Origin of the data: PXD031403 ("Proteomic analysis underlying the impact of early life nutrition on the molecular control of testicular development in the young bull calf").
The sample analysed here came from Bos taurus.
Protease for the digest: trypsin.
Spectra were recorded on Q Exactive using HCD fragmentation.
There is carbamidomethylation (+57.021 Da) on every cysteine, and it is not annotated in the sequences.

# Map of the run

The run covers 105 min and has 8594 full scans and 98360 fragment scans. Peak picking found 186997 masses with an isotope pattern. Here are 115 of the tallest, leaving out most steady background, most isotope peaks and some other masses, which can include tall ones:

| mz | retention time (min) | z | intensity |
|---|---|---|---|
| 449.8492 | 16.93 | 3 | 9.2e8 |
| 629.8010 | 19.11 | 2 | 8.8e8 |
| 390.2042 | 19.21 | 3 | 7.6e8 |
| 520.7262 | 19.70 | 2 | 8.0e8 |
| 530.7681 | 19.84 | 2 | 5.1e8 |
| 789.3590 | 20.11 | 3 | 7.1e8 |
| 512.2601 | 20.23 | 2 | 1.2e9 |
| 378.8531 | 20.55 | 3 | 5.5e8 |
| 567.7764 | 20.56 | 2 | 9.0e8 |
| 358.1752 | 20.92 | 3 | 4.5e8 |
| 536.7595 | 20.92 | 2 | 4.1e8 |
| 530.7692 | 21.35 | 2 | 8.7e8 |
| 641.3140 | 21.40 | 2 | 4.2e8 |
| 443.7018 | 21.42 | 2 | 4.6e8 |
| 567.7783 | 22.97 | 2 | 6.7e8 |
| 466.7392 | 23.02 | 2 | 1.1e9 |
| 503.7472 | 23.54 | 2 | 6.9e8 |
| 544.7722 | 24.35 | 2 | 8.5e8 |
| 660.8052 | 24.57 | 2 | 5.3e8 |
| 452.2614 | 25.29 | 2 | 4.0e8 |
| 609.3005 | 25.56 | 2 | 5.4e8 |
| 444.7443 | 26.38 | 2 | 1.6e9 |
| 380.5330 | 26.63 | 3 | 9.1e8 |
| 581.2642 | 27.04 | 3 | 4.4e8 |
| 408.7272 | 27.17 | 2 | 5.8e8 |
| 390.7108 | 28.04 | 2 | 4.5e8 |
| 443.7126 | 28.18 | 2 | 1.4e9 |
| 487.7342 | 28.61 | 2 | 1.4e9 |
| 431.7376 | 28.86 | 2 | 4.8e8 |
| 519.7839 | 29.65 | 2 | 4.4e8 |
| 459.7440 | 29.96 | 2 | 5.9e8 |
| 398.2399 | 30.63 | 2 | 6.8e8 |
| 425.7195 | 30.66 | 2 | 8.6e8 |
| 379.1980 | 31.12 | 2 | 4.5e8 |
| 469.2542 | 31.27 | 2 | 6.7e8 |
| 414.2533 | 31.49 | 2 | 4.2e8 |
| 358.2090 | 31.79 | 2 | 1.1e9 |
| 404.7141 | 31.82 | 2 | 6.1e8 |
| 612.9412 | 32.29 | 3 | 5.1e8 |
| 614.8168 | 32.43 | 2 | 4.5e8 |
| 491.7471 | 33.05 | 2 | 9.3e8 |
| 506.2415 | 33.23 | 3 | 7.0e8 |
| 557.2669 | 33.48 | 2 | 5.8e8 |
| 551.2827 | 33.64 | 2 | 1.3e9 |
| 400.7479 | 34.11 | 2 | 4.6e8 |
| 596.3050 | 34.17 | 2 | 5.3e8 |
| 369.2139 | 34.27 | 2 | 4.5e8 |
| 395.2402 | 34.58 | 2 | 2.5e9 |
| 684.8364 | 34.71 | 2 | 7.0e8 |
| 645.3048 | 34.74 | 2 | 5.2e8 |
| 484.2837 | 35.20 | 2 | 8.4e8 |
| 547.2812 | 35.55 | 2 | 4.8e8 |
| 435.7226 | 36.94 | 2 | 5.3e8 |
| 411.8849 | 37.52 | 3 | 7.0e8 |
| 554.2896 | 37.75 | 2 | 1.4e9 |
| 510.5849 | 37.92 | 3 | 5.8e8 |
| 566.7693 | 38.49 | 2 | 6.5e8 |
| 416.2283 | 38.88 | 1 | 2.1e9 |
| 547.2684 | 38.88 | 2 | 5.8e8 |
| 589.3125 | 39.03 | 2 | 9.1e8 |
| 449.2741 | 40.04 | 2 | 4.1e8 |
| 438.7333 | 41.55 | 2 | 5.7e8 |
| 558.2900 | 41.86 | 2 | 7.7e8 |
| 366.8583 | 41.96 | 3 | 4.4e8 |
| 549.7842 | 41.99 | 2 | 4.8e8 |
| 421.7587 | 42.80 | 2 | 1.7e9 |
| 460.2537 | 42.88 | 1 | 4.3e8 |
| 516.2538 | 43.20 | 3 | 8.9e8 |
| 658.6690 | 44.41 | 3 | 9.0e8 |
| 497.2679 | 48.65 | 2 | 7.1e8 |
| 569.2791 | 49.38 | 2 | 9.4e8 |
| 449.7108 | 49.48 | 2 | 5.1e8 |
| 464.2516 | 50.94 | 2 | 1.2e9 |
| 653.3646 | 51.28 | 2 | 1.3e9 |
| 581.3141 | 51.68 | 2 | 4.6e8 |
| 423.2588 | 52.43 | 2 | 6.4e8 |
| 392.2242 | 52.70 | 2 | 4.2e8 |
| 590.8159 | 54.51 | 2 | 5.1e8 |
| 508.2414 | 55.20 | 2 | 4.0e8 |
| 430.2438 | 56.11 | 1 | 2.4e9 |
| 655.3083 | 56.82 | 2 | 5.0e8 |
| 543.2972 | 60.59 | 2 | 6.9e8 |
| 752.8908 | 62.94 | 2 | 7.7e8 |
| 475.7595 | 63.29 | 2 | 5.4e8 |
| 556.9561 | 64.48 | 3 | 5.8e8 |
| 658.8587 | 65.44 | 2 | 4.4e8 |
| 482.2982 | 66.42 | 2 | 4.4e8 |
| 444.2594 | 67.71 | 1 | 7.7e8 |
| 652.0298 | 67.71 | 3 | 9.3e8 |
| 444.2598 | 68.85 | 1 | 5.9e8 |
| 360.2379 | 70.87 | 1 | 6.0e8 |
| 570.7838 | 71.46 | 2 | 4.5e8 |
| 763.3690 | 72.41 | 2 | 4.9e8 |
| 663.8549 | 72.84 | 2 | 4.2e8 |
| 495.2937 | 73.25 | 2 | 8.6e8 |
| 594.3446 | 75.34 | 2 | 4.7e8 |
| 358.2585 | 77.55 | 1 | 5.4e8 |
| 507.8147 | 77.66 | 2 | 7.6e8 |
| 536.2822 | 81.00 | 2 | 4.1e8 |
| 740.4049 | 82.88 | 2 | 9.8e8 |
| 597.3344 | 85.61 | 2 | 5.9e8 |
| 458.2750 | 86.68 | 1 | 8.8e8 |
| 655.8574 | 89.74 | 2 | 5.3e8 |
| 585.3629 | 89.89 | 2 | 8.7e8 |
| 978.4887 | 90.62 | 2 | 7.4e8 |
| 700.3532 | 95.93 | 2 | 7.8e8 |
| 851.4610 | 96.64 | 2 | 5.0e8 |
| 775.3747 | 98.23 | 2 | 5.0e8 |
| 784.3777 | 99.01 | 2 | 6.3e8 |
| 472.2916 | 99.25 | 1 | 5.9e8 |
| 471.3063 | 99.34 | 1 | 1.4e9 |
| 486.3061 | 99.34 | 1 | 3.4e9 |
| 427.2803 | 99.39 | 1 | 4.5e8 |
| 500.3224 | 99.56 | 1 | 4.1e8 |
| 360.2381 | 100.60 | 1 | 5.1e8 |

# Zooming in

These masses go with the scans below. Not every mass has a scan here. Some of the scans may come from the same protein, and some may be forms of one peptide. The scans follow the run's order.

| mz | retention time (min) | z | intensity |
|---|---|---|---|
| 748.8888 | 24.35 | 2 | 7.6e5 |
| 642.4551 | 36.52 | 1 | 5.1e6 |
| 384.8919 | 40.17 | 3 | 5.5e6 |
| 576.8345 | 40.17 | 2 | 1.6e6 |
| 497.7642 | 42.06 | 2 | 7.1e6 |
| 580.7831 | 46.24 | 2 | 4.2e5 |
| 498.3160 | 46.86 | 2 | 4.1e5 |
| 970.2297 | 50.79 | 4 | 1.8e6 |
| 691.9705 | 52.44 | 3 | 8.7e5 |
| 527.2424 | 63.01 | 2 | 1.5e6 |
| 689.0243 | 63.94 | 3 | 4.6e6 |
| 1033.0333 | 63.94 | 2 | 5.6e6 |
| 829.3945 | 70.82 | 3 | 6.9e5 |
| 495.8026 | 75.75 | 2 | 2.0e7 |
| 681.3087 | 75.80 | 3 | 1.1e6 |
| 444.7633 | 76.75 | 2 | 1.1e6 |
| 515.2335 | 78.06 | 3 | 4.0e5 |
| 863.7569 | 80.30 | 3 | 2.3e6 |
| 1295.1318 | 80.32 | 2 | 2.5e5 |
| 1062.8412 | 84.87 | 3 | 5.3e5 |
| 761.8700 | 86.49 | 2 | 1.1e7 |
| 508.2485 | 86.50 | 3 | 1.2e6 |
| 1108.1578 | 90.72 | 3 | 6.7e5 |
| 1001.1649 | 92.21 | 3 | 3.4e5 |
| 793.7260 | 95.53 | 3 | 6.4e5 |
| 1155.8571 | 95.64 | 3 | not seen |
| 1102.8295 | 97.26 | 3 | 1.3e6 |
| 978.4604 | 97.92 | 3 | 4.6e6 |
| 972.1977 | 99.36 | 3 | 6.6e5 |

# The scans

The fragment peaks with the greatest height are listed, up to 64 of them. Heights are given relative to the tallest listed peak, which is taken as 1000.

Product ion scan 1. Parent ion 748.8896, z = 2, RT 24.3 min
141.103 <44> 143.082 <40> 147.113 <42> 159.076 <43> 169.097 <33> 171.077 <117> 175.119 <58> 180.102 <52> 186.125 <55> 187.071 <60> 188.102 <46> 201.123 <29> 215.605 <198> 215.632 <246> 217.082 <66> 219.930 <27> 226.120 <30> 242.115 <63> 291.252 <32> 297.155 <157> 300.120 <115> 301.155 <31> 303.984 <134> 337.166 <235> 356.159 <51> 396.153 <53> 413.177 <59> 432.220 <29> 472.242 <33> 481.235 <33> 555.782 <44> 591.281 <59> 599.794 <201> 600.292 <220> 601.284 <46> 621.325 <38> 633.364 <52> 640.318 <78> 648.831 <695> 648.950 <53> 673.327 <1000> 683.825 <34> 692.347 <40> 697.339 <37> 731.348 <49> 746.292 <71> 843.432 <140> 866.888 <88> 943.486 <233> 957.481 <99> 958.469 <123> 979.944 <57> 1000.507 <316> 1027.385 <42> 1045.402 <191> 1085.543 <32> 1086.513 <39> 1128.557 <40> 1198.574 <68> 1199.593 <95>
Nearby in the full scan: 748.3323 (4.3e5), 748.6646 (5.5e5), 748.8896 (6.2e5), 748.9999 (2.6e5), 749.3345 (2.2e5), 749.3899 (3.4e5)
Best hit: LSPAQGPPQTQSSAK
Conf.: 99%
Not ruled out: n/a
From: WD repeat-containing protein 91 (WDR91, Q2HJE1)
Fragment ions:
y1	147.113
b2	201.123
int PAQ	297.155
y9^2	472.242
y11-H2O^2	555.782
y6	621.325
y13-NH3^2	640.318
y13^2	648.831
y14-NH3^2	683.825
y14^2	692.347
y9	943.486
y10	1000.507
y11	1128.557
y12	1199.593

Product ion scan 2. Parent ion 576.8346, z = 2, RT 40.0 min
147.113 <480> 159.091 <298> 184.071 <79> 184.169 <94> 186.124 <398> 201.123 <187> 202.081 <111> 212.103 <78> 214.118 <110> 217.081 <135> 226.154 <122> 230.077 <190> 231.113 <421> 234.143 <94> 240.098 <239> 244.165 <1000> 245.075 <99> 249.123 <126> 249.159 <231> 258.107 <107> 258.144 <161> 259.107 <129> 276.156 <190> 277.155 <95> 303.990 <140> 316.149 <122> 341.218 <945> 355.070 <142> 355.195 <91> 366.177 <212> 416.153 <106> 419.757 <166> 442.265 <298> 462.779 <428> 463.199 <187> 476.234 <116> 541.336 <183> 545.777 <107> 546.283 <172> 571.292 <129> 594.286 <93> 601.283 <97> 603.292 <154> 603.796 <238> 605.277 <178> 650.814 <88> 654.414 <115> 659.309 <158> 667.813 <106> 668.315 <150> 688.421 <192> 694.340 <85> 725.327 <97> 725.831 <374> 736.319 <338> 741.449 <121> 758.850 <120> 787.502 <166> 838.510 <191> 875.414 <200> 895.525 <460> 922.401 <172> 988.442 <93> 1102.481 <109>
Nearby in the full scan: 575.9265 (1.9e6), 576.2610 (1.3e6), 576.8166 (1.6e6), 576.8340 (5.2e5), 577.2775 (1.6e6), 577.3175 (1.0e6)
Best hit: VEHVVTVLEK
Conf.: 99%
Not ruled out: n/a
From: UDP-glucose ceramide glucosyltransferase-like 1 (UGGT1, A0AAA9TE87)
Fragment ions:
y1	147.113
a2	201.123
y2-H2O	258.144
y2	276.156
b3	366.177
y8^2	462.779
y6	688.421
y7	787.502
Likely also present: NDWMEAEEK (2+, m/z 576.24): b2 230.077, b3 416.153, y4 476.234, y5 605.277, y6 736.319, y7 922.401

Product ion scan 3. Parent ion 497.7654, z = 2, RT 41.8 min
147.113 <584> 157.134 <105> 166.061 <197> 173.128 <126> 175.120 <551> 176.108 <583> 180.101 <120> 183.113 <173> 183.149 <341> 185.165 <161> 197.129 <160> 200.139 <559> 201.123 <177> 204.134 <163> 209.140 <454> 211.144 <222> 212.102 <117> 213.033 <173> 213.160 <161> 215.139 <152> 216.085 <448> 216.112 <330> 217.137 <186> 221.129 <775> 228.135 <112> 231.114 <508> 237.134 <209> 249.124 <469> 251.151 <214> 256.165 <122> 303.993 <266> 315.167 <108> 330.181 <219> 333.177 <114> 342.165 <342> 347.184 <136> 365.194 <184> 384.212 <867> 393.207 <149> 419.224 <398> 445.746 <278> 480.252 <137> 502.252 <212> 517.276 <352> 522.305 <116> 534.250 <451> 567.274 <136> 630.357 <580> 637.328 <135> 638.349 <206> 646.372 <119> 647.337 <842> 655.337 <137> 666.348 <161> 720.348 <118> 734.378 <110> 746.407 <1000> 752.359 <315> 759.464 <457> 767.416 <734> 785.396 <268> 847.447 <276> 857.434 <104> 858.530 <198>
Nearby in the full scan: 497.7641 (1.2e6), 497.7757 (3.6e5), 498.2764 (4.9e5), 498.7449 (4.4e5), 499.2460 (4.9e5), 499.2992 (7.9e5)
Best hit: FTVLDSQGK
Conf.: 99%
Not ruled out: n/a
From: UDP-glucose ceramide glucosyltransferase-like 1 (UGGT1, A0AAA9TE87)
Fragment ions:
y1	147.113
y2	204.134
a2	221.129
b2-H2O	231.114
b2	249.124
y3-NH3	315.167
b3-H2O	330.181
y7-NH3^2	365.194
y4	419.224
y5	534.250
y6	647.337
y7	746.407
y8	847.447

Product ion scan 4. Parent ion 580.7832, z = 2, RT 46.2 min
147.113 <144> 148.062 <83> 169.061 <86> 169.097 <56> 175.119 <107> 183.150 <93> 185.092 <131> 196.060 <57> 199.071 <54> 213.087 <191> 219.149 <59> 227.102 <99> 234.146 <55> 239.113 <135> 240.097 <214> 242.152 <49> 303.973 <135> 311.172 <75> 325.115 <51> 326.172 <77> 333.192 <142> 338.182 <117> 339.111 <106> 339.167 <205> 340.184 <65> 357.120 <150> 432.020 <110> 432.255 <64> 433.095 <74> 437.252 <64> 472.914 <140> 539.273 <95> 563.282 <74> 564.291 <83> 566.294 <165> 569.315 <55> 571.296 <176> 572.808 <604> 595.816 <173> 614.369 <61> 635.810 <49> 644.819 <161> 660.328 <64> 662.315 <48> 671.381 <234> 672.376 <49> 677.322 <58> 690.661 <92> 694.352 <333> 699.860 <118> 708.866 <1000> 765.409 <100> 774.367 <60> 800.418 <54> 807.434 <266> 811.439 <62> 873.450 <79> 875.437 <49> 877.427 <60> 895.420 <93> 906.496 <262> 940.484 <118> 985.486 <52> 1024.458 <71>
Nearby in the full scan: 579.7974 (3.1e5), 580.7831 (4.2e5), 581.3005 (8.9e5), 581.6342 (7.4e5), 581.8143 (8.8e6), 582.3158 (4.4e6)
Best hit: EGSSEGPAIWK
Conf.: 90%
Not ruled out: n/a
From: Interferon regulatory factor 9 (IRF9, Q58CQ1)
Fragment ions:
y1	147.113
b2-H2O	169.061
y2	333.192
y5	614.369
y6	671.381
y7	800.418
Likely also present: DPLPELHEELHREK (3+, m/z 581.30): b2 213.087, b3 326.172, y3 432.255, y4 569.315, y6 811.439, y7 940.484

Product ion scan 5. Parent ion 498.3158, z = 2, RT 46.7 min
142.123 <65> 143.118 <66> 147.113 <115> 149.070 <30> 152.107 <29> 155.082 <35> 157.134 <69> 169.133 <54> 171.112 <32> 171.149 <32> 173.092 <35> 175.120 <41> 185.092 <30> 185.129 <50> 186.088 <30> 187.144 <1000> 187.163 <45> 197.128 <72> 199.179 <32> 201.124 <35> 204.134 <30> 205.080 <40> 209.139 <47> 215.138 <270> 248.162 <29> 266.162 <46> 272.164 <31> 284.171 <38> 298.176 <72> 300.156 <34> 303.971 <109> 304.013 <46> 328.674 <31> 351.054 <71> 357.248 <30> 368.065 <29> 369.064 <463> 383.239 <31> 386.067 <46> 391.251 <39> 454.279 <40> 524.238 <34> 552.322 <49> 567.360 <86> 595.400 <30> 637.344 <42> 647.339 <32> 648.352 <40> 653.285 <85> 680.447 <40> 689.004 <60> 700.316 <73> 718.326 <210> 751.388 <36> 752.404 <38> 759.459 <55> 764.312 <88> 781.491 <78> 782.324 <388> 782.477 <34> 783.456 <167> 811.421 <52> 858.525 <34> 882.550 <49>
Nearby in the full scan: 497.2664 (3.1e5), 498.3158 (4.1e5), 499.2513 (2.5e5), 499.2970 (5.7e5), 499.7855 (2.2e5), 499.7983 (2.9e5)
Best hit: LTTLLAHKV
Conf.: 99%
Not ruled out: n/a
From: WD repeat-containing protein 91 (WDR91, Q2HJE1)
Fragment ions:
a2	187.144
b2-H2O	197.128
b2	215.138
b3-H2O	298.176
y3	383.239
y7^2	391.251
y4	454.279
y5	567.360
y6	680.447
y7	781.491
y8	882.550

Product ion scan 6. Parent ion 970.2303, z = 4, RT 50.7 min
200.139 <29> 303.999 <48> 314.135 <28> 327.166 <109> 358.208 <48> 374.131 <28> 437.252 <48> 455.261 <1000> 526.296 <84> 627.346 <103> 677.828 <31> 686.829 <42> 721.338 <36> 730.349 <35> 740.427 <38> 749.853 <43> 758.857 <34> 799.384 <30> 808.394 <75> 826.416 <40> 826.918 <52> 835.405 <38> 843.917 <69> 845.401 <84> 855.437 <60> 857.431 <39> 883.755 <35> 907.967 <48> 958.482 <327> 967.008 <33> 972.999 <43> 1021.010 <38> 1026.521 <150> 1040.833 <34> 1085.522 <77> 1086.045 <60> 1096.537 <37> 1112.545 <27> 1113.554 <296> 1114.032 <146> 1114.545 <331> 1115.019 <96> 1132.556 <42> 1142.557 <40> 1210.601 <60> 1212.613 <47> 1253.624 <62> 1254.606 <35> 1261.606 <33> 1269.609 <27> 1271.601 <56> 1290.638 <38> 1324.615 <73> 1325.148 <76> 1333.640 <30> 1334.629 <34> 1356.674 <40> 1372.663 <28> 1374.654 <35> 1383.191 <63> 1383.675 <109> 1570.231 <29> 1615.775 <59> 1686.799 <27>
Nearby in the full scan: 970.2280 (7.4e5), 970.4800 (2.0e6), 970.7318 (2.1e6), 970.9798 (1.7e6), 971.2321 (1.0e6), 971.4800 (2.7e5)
Best hit: KPSSQTSELPSETSGVAKPEEGPPTGSVSGNDITAPPNK
Conf.: 99%
Not ruled out: n/a
From: Microtubule-associated protein 4 (MAP4, P36225)
Fragment ions:
int AK	200.139
int PSE	314.135
y3	358.208
int SGND	374.131
y4-H2O	437.252
y4	455.261
y5	526.296
y6	627.346
b13-H2O^2	677.828
b13^2	686.829
b14-H2O^2	721.338
b14^2	730.349
y7	740.427
b15-H2O^2	749.853
b15^2	758.857
b16-H2O^2	799.384
b16^2	808.394
y17^2	826.416
y17^2 13C	826.918
b17-NH3^2	835.405
b17^2	843.917
b8	845.401
b18^2	907.967
b9	958.482
b20^2	1021.010
y10	1026.521
b21^2	1085.522
y22^2	1096.537
y11	1113.554
b22^2	1114.032
b11	1142.557
y12	1212.613
y26^2	1253.624
b25^2	1261.606
b12	1271.601
b27-H2O^2	1324.615
b27-NH3^2	1325.148
b27^2	1333.640
y14	1356.674
b13	1372.663
b28-NH3^2	1374.654
b28^2	1383.191
b16	1615.775
b17	1686.799

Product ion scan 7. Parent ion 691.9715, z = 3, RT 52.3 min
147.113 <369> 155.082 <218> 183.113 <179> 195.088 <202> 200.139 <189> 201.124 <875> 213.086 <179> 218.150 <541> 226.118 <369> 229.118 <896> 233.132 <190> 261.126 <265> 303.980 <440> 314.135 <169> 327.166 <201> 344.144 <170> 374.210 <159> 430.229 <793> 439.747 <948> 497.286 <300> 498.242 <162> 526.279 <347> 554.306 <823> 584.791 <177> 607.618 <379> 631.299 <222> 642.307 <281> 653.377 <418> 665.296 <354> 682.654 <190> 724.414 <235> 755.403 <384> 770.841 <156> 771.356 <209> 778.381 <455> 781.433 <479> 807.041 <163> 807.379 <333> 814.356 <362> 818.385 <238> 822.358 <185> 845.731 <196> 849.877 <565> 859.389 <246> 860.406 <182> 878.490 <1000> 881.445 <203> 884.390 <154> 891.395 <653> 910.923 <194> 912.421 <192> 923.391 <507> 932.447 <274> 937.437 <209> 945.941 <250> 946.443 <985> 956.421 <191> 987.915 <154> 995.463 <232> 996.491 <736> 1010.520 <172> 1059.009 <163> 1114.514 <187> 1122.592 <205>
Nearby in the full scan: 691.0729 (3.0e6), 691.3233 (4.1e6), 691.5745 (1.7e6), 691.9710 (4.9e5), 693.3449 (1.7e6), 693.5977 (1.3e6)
Best hit: VEM(+15.99)ASGEERAEALEM(+15.99)MMK
Conf.: 45%
Not ruled out: VEM(+15.99)ASGEERAEALEMM(+15.99)MK (30%); VEM(+15.99)ASGEERAEALEMMM(+15.99)K (10%)
Localization is not certain.
From: Microtubule-associated protein 4 (MAP4, P36225)
Fragment ions (top candidate):
y1	147.113
a2	201.124
b2	229.118
y2-NH3	261.126
y13^2	770.841
y14^2	814.356
y15^2	849.877
y16-CH4SO^2	891.395
y16^2	923.391
y17^2	987.915

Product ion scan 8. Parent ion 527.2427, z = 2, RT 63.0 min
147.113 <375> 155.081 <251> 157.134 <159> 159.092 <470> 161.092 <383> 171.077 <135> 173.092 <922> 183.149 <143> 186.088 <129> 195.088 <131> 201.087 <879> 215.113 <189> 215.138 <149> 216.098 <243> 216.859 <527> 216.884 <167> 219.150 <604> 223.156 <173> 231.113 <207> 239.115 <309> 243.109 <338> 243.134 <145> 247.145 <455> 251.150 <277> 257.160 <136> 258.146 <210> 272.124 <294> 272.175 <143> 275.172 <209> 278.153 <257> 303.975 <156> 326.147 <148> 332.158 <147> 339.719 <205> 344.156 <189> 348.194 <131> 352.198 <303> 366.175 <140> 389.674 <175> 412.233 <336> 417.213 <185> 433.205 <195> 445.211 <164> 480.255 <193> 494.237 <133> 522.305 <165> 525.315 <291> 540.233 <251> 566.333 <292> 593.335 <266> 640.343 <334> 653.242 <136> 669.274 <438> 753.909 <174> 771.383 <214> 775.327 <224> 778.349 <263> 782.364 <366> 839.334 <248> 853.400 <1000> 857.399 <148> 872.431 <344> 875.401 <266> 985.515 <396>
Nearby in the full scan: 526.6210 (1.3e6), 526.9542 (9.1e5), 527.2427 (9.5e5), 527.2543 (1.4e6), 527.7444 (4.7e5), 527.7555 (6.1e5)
Best hit: AEALEMMMK
Conf.: 99%
Not ruled out: n/a
From: Microtubule-associated protein 4 (MAP4, P36225)
Fragment ions:
y1	147.113
a2	173.092
b2	201.087
b3	272.124
y2	278.153
int ALEM	445.211
y4	540.233
y5	669.274
y6	782.364
y7	853.400

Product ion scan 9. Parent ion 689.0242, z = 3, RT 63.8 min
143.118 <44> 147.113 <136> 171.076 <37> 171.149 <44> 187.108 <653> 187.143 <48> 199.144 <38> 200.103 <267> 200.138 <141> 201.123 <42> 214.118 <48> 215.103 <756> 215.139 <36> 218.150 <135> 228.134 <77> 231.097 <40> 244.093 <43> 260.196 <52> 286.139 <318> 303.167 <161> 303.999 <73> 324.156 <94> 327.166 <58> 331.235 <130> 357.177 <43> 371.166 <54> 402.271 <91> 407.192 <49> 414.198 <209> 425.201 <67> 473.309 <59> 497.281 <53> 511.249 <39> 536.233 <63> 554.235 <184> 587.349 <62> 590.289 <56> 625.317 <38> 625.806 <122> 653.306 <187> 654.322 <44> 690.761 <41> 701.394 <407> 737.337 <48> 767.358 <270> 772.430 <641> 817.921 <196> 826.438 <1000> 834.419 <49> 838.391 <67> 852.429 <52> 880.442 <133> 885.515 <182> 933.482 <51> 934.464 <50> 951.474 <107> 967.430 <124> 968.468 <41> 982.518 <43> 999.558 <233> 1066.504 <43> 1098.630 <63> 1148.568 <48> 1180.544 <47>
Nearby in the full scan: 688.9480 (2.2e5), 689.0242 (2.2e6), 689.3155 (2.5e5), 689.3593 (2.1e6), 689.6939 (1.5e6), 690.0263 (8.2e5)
Best hit: DVAQPPETEVNLANNAALAK
Conf.: 99%
Not ruled out: n/a
From: Microtubule-associated protein 4 (MAP4, P36225)
Fragment ions:
y1	147.113
a2	187.108
int AQ	200.103
y2-H2O	200.138
y2-NH3	201.123
int VN	214.118
b2	215.103
y2	218.150
int NL	228.134
int ET	231.097
b3	286.139
int PPE	324.156
y3	331.235
int ANNA	371.166
y4	402.271
b4	414.198
int PPET	425.201
y5	473.309
b5	511.249
y6	587.349
b6-H2O	590.289
y7	701.394
b7	737.337
y8	772.430
y16-NH3^2	817.921
y16^2	826.438
b8	838.391
y9	885.515
b9	967.430
y10-NH3	982.518
y10	999.558
b10	1066.504
y11	1098.630
b11	1180.544

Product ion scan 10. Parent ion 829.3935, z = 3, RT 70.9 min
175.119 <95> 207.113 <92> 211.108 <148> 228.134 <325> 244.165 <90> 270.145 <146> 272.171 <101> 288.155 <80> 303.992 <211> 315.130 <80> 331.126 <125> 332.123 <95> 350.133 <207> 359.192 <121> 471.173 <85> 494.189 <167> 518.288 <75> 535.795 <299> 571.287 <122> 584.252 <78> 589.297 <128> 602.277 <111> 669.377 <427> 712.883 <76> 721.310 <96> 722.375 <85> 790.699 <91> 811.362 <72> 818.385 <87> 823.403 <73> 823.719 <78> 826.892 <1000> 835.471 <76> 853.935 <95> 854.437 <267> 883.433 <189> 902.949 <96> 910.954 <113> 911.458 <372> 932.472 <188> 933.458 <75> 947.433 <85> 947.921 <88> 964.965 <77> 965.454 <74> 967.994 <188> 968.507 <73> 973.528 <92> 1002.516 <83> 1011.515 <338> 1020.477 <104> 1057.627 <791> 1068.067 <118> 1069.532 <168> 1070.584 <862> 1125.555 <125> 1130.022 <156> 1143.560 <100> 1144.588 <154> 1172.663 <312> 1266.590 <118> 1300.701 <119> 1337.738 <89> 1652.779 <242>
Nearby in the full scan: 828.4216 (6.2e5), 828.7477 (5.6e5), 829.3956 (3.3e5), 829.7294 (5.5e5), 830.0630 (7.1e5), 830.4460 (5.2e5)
Best hit: VQSDQYIPEEDIHGEIDTIER
Conf.: 90%
Not ruled out: n/a
From: MICAL-like protein 1 (MICALL1, E1BBG2)
Fragment ions:
y1	175.119
b2-NH3	211.108
b2	228.134
int QSD	331.126
int PEED	471.173
int SDQY	494.189
y4	518.288
int PEEDI	584.252
b6	721.310
y14-NH3^2	818.385
parent-NH3^3	823.719
y14^2	826.892
y15^2	883.433
y8	932.472
y16^2	964.965
y17-NH3^2	1020.477
y9	1069.532
y19^2	1130.022
y14	1652.779

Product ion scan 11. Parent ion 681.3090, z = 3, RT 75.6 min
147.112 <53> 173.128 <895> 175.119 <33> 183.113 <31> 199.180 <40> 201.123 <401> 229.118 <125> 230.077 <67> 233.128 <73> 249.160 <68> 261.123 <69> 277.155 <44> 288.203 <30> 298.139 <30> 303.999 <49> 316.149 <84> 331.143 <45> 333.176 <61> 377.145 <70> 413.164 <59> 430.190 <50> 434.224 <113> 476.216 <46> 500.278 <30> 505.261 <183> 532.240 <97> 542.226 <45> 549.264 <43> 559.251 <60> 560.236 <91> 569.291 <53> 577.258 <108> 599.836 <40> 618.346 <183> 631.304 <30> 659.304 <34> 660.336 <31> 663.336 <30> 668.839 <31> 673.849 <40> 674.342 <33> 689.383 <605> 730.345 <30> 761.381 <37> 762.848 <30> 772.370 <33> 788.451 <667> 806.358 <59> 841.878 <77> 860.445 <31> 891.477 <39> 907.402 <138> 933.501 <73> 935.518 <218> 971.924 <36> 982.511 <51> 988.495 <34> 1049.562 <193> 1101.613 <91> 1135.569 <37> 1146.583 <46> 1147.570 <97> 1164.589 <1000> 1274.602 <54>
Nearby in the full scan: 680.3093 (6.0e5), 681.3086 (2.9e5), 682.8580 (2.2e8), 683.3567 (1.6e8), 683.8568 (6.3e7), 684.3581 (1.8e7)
Best hit: VEMASGEERAEALEMMMK
Conf.: 90%
Not ruled out: n/a
From: Microtubule-associated protein 4 (MAP4, P36225)
Fragment ions:
y1	147.112
a2	201.123
b2	229.118
y2-NH3	261.123
y13^2	762.848
y14^2	806.358
y15^2	841.878
y16^2	907.402
y17^2	971.924

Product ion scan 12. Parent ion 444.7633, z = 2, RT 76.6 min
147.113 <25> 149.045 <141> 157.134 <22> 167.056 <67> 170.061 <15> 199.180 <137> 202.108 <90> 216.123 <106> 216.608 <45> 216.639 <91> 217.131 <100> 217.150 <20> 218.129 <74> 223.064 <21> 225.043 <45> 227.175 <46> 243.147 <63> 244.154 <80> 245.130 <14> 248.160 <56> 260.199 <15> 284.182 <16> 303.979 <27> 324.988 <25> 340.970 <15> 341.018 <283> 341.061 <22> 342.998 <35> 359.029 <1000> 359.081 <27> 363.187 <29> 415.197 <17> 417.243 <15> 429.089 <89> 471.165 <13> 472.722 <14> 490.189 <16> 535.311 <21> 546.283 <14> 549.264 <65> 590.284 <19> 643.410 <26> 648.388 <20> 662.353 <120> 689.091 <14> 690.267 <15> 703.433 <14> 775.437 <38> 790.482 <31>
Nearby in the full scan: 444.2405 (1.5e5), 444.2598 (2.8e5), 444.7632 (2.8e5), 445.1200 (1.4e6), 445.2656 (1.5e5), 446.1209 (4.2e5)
Best hit: LLLWDTK
Conf.: 95%
Not ruled out: n/a
From: WD repeat-containing protein 91 (WDR91, Q2HJE1)
Fragment ions:
y1	147.113
a2	199.180
b2	227.175
y2	248.160
y3	363.187
y4	549.264
y5	662.353
y6	775.437

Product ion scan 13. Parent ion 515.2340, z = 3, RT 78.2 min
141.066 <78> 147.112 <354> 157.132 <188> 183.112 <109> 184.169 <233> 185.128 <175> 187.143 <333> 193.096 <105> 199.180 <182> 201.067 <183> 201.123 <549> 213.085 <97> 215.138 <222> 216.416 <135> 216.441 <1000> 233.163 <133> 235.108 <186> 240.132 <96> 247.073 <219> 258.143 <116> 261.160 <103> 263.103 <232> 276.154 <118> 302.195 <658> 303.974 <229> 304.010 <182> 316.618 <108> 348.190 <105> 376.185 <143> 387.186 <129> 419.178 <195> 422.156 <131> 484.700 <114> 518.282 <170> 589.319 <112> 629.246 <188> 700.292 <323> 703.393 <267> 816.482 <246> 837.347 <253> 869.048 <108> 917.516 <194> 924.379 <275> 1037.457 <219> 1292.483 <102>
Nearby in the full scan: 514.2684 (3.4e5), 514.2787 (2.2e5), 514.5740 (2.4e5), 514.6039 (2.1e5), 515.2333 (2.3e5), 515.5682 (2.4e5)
Best hit: MDFILSHAMYCR
Conf.: 99%
Not ruled out: n/a
From: UDP-glucose ceramide glucosyltransferase-like 1 (UGGT1, A0AAA9TE87)
Fragment ions:
b2	247.073
y6^2	419.178
y4	629.246
y5	700.292
y6	837.347
y7	924.379
y8	1037.457

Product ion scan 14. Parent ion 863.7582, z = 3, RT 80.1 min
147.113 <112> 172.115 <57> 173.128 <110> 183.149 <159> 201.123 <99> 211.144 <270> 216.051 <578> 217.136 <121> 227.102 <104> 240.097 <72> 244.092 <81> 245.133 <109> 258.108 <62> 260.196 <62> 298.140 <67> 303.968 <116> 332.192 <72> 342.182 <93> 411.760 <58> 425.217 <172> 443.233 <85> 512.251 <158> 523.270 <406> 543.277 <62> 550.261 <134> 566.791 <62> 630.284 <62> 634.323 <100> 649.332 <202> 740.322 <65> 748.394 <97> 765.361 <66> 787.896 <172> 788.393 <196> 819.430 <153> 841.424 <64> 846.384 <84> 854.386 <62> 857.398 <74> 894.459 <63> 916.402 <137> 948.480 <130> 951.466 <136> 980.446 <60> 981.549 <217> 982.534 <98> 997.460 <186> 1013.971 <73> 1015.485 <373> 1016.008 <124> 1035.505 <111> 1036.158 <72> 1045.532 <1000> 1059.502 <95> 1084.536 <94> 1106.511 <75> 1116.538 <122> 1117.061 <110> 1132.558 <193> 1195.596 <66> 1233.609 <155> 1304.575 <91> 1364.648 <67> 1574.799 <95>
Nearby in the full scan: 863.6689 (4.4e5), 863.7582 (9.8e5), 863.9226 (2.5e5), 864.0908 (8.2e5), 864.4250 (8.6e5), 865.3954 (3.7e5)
Best hit: SLQDEGQSAVPLMTSPEAVVAM(+15.99)GQK
Conf.: 99%
Not ruled out: n/a
From: Microtubule-associated protein 4 (MAP4, P36225)
Fragment ions:
y1	147.113
a2	173.128
int PL-CO	183.149
b2	201.123
int PL	211.144
int LM-CO	217.136
int PE	227.102
int QD	244.092
int LM	245.133
int PEA	298.140
y3	332.192
int PLM	342.182
int PLMT	443.233
y10^2	523.270
y5	550.261
y11^2	566.791
y6	649.332
b7-H2O	740.322
y7	748.394
y15^2	787.896
y15^2 13C	788.393
y8	819.430
b9	916.402
y9	948.480
b10-H2O	997.460
b10	1015.485
y10	1045.532
y11	1132.558
y12	1233.609
y13	1364.648
y15	1574.799

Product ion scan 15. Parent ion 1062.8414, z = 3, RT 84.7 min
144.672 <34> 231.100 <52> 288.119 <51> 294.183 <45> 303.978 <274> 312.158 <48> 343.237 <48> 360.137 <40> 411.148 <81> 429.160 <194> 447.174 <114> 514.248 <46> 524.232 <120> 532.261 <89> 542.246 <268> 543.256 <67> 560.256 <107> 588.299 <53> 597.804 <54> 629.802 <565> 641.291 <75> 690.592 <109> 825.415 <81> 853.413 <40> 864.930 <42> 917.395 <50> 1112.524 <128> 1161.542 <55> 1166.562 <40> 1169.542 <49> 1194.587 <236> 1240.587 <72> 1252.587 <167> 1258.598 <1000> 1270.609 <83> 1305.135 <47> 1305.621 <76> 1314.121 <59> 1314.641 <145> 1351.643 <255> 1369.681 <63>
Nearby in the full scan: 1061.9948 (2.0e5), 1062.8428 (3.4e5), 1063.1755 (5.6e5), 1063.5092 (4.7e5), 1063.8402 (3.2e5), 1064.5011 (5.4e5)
Best hit: ETESIPPVTMDLASAEGTVPPTDQEM(+15.99)TPVK
Conf.: 60%
Not ruled out: n/a
From: Microtubule-associated protein 4 (MAP4, P36225), if the peptide is right
Fragment ions:
b2	231.100
int SAE	288.119
int PPV	294.183
y3	343.237
b3	360.137
b4-H2O	429.160
b4	447.174
y9-NH3^2	524.232
a5	532.261
b5-H2O	542.246
b5	560.256
y11-CH4SO^2	597.804
y11^2	629.802
y10	1161.542
y11-H2O	1240.587
y11	1258.598
y25-H2O^2	1305.135
y25-NH3^2	1305.621
y25^2	1314.121

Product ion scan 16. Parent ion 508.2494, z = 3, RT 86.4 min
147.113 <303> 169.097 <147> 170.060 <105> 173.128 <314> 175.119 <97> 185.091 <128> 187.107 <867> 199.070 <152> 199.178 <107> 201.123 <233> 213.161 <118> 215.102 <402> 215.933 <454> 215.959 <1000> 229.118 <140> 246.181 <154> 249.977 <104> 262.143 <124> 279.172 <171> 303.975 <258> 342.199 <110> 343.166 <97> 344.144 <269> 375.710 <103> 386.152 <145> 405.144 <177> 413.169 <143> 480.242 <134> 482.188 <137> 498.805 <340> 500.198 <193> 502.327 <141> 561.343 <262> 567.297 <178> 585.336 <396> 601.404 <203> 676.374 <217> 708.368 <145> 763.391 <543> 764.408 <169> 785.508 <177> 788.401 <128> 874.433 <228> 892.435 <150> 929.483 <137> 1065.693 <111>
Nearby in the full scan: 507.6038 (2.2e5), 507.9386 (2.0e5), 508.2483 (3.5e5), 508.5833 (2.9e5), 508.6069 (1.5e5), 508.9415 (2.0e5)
Best hit: DVESSIESDMALVK
Conf.: 99%
Not ruled out: n/a
From: Microtubule-associated protein 4 (MAP4, P36225)
Fragment ions:
y1	147.113
a2	187.107
b2	215.102
y2	246.181
b3	344.144
int SDMA	405.144
b4-H2O	413.169
b5-H2O	500.198
y5	561.343
y6	676.374
y8-H2O	874.433
y8	892.435

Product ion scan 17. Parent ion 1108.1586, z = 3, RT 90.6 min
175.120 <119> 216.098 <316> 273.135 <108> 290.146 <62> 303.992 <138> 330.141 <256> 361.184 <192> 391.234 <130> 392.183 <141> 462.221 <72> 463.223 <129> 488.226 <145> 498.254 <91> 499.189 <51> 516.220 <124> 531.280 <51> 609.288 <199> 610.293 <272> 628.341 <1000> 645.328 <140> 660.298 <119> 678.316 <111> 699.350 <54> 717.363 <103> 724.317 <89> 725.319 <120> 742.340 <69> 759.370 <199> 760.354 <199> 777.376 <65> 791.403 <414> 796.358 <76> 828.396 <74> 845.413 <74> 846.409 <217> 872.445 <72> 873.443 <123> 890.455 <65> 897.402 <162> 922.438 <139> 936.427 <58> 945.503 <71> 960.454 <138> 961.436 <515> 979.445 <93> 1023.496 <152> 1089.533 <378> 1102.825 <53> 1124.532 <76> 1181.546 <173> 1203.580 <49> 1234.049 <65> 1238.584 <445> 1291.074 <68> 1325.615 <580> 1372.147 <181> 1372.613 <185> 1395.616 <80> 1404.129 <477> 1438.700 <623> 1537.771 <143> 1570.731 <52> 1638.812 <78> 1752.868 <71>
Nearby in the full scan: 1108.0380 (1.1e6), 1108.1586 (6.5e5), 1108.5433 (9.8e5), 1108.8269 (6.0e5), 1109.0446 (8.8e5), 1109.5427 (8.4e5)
Best hit: SQNWPENTNFCFEPEHM(+15.99)VNPIQTDPFK
Conf.: 80%
Not ruled out: SQNWPENTNFCFEP(+15.99)EHMVNPIQTDPFK (10%)
Localization is not certain.
From: Microtubule-associated protein 4 (MAP4, P36225)
Fragment ions (top candidate):
b2	216.098
b3	330.141
y3	391.234
a4	488.226
b4-NH3	499.189
b4	516.220
y6-H2O	717.363
y13-H2O^2	777.376
y8	945.503
y20^2	1234.049
y21^2	1291.074
y23-NH3^2	1395.616
y23^2	1404.129

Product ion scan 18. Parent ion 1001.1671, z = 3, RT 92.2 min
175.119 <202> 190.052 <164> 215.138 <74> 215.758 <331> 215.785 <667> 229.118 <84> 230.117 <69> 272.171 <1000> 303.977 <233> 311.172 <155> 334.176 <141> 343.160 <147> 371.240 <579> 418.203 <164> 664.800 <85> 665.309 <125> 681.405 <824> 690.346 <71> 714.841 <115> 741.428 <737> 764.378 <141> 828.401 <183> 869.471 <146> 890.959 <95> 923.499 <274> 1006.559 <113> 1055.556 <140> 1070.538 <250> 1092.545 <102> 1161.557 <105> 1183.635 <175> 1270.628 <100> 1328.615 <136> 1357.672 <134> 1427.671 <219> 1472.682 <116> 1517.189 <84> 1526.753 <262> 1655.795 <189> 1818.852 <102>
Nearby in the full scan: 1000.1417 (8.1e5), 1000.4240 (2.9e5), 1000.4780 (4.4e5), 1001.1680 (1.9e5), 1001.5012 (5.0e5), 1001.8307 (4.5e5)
Best hit: AVYLGELSHDQDVVEYIM(+15.99)NQPNVVPR
Conf.: 90%
Not ruled out: n/a
From: UDP-glucose ceramide glucosyltransferase-like 1 (UGGT1, A0AAA9TE87)
Fragment ions:
y1	175.119
int VE	229.118
y2	272.171
int PNV	311.172
b3	334.176
int QDV	343.160
y3	371.240
b12^2	664.800
y6	681.405
b15^2	828.401
y8	923.499
y9	1070.538
y10	1183.635
b12	1328.615
b13	1427.671
b14	1526.753
b15	1655.795
b16	1818.852

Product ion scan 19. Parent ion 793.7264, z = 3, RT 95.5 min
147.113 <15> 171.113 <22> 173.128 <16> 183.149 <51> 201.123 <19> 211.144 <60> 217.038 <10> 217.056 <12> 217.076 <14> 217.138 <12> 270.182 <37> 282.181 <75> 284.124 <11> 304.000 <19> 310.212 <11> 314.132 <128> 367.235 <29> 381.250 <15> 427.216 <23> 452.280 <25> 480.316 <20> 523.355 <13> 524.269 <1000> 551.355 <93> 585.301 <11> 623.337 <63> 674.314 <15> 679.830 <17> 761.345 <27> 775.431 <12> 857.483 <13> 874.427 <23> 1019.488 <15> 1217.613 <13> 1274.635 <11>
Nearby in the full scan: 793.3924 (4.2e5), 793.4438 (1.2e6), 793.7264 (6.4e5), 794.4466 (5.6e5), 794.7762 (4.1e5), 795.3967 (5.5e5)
Best hit: VSEYGLPADATGPFVLSGYSGYK isolated at M+1
Conf.: 90%
Not ruled out: n/a
From: WD repeat-containing protein 91 (WDR91, Q2HJE1)
Fragment ions:
y1	147.113
y6	674.314
y13-NH3^2	679.830
y7	761.345
y8	874.427
y11	1217.613
y12	1274.635

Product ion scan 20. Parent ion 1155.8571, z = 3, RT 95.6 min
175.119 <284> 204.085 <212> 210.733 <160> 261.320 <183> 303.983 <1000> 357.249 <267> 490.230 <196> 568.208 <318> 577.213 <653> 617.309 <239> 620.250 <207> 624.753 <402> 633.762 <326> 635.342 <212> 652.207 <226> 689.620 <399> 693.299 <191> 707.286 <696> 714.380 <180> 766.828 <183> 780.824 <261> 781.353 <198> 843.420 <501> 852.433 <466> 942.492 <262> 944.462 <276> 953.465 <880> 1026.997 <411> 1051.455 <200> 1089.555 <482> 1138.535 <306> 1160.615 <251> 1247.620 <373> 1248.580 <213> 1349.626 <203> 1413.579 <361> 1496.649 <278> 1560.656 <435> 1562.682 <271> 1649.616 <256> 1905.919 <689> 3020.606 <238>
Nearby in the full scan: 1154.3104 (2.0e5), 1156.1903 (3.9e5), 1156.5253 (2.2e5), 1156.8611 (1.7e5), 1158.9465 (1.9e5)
Best hit: M(+15.99)HHDDGLEDSLFFPSGTTNTSAFVEQNDPLK
Conf.: 90%
Not ruled out: n/a
From: a variant or close relative of Microtubule-associated protein 4 (MAP4, P36225)
Fragment ions:
y3	357.249
b10-H2O^2	568.208
b10^2	577.213
b11-H2O^2	624.753
b11^2	633.762
b5	652.207
b12^2	707.286
y6	714.380
b13^2	780.824
y7	843.420
y8	942.492
y18-H2O^2	944.462
y18^2	953.465
y19^2	1026.997
y9	1089.555
y11	1247.620
b12	1413.579
b13-CH4SO	1496.649
b13	1560.656
y18	1905.919

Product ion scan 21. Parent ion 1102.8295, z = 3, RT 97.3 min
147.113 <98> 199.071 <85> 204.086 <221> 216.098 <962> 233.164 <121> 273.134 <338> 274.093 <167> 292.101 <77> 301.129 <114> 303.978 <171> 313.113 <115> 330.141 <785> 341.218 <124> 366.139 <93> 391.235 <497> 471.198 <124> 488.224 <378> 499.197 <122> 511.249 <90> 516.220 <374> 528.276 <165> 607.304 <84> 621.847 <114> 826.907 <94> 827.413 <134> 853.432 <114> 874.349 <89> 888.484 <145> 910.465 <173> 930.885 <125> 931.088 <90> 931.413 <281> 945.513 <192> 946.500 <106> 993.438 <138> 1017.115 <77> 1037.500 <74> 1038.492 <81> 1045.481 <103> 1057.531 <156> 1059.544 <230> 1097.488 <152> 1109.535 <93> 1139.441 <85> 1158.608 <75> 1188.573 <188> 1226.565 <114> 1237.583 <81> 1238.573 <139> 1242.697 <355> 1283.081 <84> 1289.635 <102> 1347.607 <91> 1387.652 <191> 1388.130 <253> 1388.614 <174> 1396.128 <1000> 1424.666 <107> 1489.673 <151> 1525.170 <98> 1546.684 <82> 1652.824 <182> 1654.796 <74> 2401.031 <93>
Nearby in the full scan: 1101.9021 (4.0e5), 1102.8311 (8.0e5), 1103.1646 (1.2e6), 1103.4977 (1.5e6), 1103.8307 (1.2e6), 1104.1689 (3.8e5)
Best hit: SQNWPENTNFCFEPEHMVNPIQTDPFK
Conf.: 99%
Not ruled out: n/a
From: Microtubule-associated protein 4 (MAP4, P36225)
Fragment ions:
y1	147.113
b2-NH3	199.071
b2	216.098
int NW-CO	273.134
int NW	301.129
b3-NH3	313.113
b3	330.141
y3	391.235
a4	488.224
b4-NH3	499.197
b4	516.220
y5	607.304
y14^2	826.907
y14^2 13C	827.413
y8	945.513
y9	1059.544
y10	1158.608
y21^2	1283.081
y22^2	1347.607
y23^2	1396.128
y14	1652.824

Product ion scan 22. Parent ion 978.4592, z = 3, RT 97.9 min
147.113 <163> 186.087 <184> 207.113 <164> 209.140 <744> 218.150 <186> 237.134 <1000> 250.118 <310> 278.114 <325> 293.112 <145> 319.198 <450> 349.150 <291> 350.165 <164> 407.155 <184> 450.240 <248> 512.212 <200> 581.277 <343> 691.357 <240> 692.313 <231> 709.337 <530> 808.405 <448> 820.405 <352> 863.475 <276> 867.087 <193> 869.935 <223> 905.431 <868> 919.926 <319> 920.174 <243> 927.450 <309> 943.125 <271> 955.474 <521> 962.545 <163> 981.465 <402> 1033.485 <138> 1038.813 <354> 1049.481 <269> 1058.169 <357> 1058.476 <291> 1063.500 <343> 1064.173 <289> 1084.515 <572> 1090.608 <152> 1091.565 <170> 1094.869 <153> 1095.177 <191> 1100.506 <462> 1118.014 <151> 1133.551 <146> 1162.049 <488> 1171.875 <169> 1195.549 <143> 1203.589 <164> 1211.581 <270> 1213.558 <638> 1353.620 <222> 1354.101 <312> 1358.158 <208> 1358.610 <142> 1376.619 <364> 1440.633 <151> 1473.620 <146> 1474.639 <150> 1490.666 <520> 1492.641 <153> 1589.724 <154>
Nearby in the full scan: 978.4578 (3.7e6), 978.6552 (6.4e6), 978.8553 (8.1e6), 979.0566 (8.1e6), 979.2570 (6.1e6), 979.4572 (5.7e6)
Best hit: AYNYVAQEVDDYHAFQILTHMYNK
Conf.: 60%
Not ruled out: n/a
From: UDP-glucose ceramide glucosyltransferase-like 1 (UGGT1, A0AAA9TE87), if the peptide is right
Fragment ions:
y1	147.113
a2	207.113
b3	349.150
b4	512.212
y5	692.313
y18-NH3^2	1118.014
y19^2	1162.049
y20^2	1211.581

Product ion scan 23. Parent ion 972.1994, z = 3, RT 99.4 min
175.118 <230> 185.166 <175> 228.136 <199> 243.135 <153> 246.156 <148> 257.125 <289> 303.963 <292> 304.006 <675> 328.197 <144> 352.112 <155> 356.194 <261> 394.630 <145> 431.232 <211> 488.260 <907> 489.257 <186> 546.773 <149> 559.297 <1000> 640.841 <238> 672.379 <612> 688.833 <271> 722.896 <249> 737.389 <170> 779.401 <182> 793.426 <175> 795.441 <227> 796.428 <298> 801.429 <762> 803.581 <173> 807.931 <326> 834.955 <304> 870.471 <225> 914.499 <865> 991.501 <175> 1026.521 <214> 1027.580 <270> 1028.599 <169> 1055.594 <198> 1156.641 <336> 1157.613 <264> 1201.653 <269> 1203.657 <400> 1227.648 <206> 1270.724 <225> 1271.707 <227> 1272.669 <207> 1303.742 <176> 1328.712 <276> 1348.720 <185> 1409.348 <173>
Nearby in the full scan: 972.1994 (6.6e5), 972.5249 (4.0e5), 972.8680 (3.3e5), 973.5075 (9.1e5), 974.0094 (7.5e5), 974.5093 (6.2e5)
Best hit: not identified
Some peaks fit a peptide that may have been co-isolated: VGAGAPVYLAAVLEYLTAEILELAGNAAR (3+, m/z 972.54): y1 175.118, b3 228.136, y2 246.156, b5 356.194, y5 488.260, y6 559.297, y7 672.379, y9 914.499, y13 1328.712

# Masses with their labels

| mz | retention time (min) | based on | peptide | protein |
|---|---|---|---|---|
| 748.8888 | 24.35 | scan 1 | LSPAQGPPQTQSSAK | WDR91 |
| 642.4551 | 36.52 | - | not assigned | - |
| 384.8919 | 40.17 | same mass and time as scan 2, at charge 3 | VEHVVTVLEK | UGGT1 |
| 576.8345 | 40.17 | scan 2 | VEHVVTVLEK | UGGT1 |
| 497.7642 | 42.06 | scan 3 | FTVLDSQGK | UGGT1 |
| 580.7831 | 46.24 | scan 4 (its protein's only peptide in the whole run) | EGSSEGPAIWK | IRF9 (rests on one peptide) |
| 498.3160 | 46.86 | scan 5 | LTTLLAHKV | WDR91 |
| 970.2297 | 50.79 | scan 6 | KPSSQTSELPSETSGVAKPEEGPPTGSVSGNDITAPPNK | MAP4 |
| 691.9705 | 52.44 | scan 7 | VEM(+15.99)ASGEERAEALEM(+15.99)MMK (site uncertain) | MAP4 |
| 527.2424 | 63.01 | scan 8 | AEALEMMMK | MAP4 |
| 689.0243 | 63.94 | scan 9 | DVAQPPETEVNLANNAALAK | MAP4 |
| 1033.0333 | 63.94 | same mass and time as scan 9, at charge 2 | DVAQPPETEVNLANNAALAK | MAP4 |
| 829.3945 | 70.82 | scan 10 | VQSDQYIPEEDIHGEIDTIER | MICALL1 |
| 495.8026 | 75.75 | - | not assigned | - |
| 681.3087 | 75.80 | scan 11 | VEMASGEERAEALEMMMK | MAP4 |
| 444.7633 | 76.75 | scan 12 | LLLWDTK | WDR91 |
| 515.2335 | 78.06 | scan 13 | MDFILSHAMYCR | UGGT1 |
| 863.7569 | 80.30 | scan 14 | SLQDEGQSAVPLMTSPEAVVAM(+15.99)GQK | MAP4 |
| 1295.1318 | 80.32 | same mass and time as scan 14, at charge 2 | SLQDEGQSAVPLMTSPEAVVAM(+15.99)GQK | MAP4 |
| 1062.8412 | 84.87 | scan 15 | ETESIPPVTMDLASAEGTVPPTDQEM(+15.99)TPVK (uncertain) | MAP4, if the peptide is right |
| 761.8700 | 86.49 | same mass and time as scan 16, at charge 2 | DVESSIESDMALVK | MAP4 |
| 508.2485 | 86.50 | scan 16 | DVESSIESDMALVK | MAP4 |
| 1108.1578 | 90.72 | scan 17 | SQNWPENTNFCFEPEHM(+15.99)VNPIQTDPFK (site uncertain) | MAP4 |
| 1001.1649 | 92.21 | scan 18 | AVYLGELSHDQDVVEYIM(+15.99)NQPNVVPR | UGGT1 |
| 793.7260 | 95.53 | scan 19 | VSEYGLPADATGPFVLSGYSGYK isolated at M+1 | WDR91 |
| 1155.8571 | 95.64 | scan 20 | M(+15.99)HHDDGLEDSLFFPSGTTNTSAFVEQNDPLK | a variant or close relative of MAP4 |
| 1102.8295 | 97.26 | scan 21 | SQNWPENTNFCFEPEHMVNPIQTDPFK | MAP4 |
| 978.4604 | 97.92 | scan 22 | AYNYVAQEVDDYHAFQILTHMYNK (uncertain) | UGGT1, if the peptide is right |
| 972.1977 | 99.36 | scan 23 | not assigned | - |

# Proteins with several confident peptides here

- Scans 1, 5, 12 and 19: 4 peptides of WD repeat-containing protein 91 (WDR91, Q2HJE1). These scans cover residues 276-290, 541-547, 639-661 and 738-746 of its 746 residues.
- Scans 2, 3, 13 and 18: 4 peptides of UDP-glucose ceramide glucosyltransferase-like 1 (UGGT1, A0AAA9TE87). These scans cover residues 586-595, 669-694, 723-731 and 870-881 of its 1567 residues. Scan 22 may belong here too.
- Scans 6, 7, 8, 9, 11, 14, 16, 17, 20 and 21: 8 peptides of Microtubule-associated protein 4 (MAP4, P36225) or of its close relatives. Scan 15 may belong here too.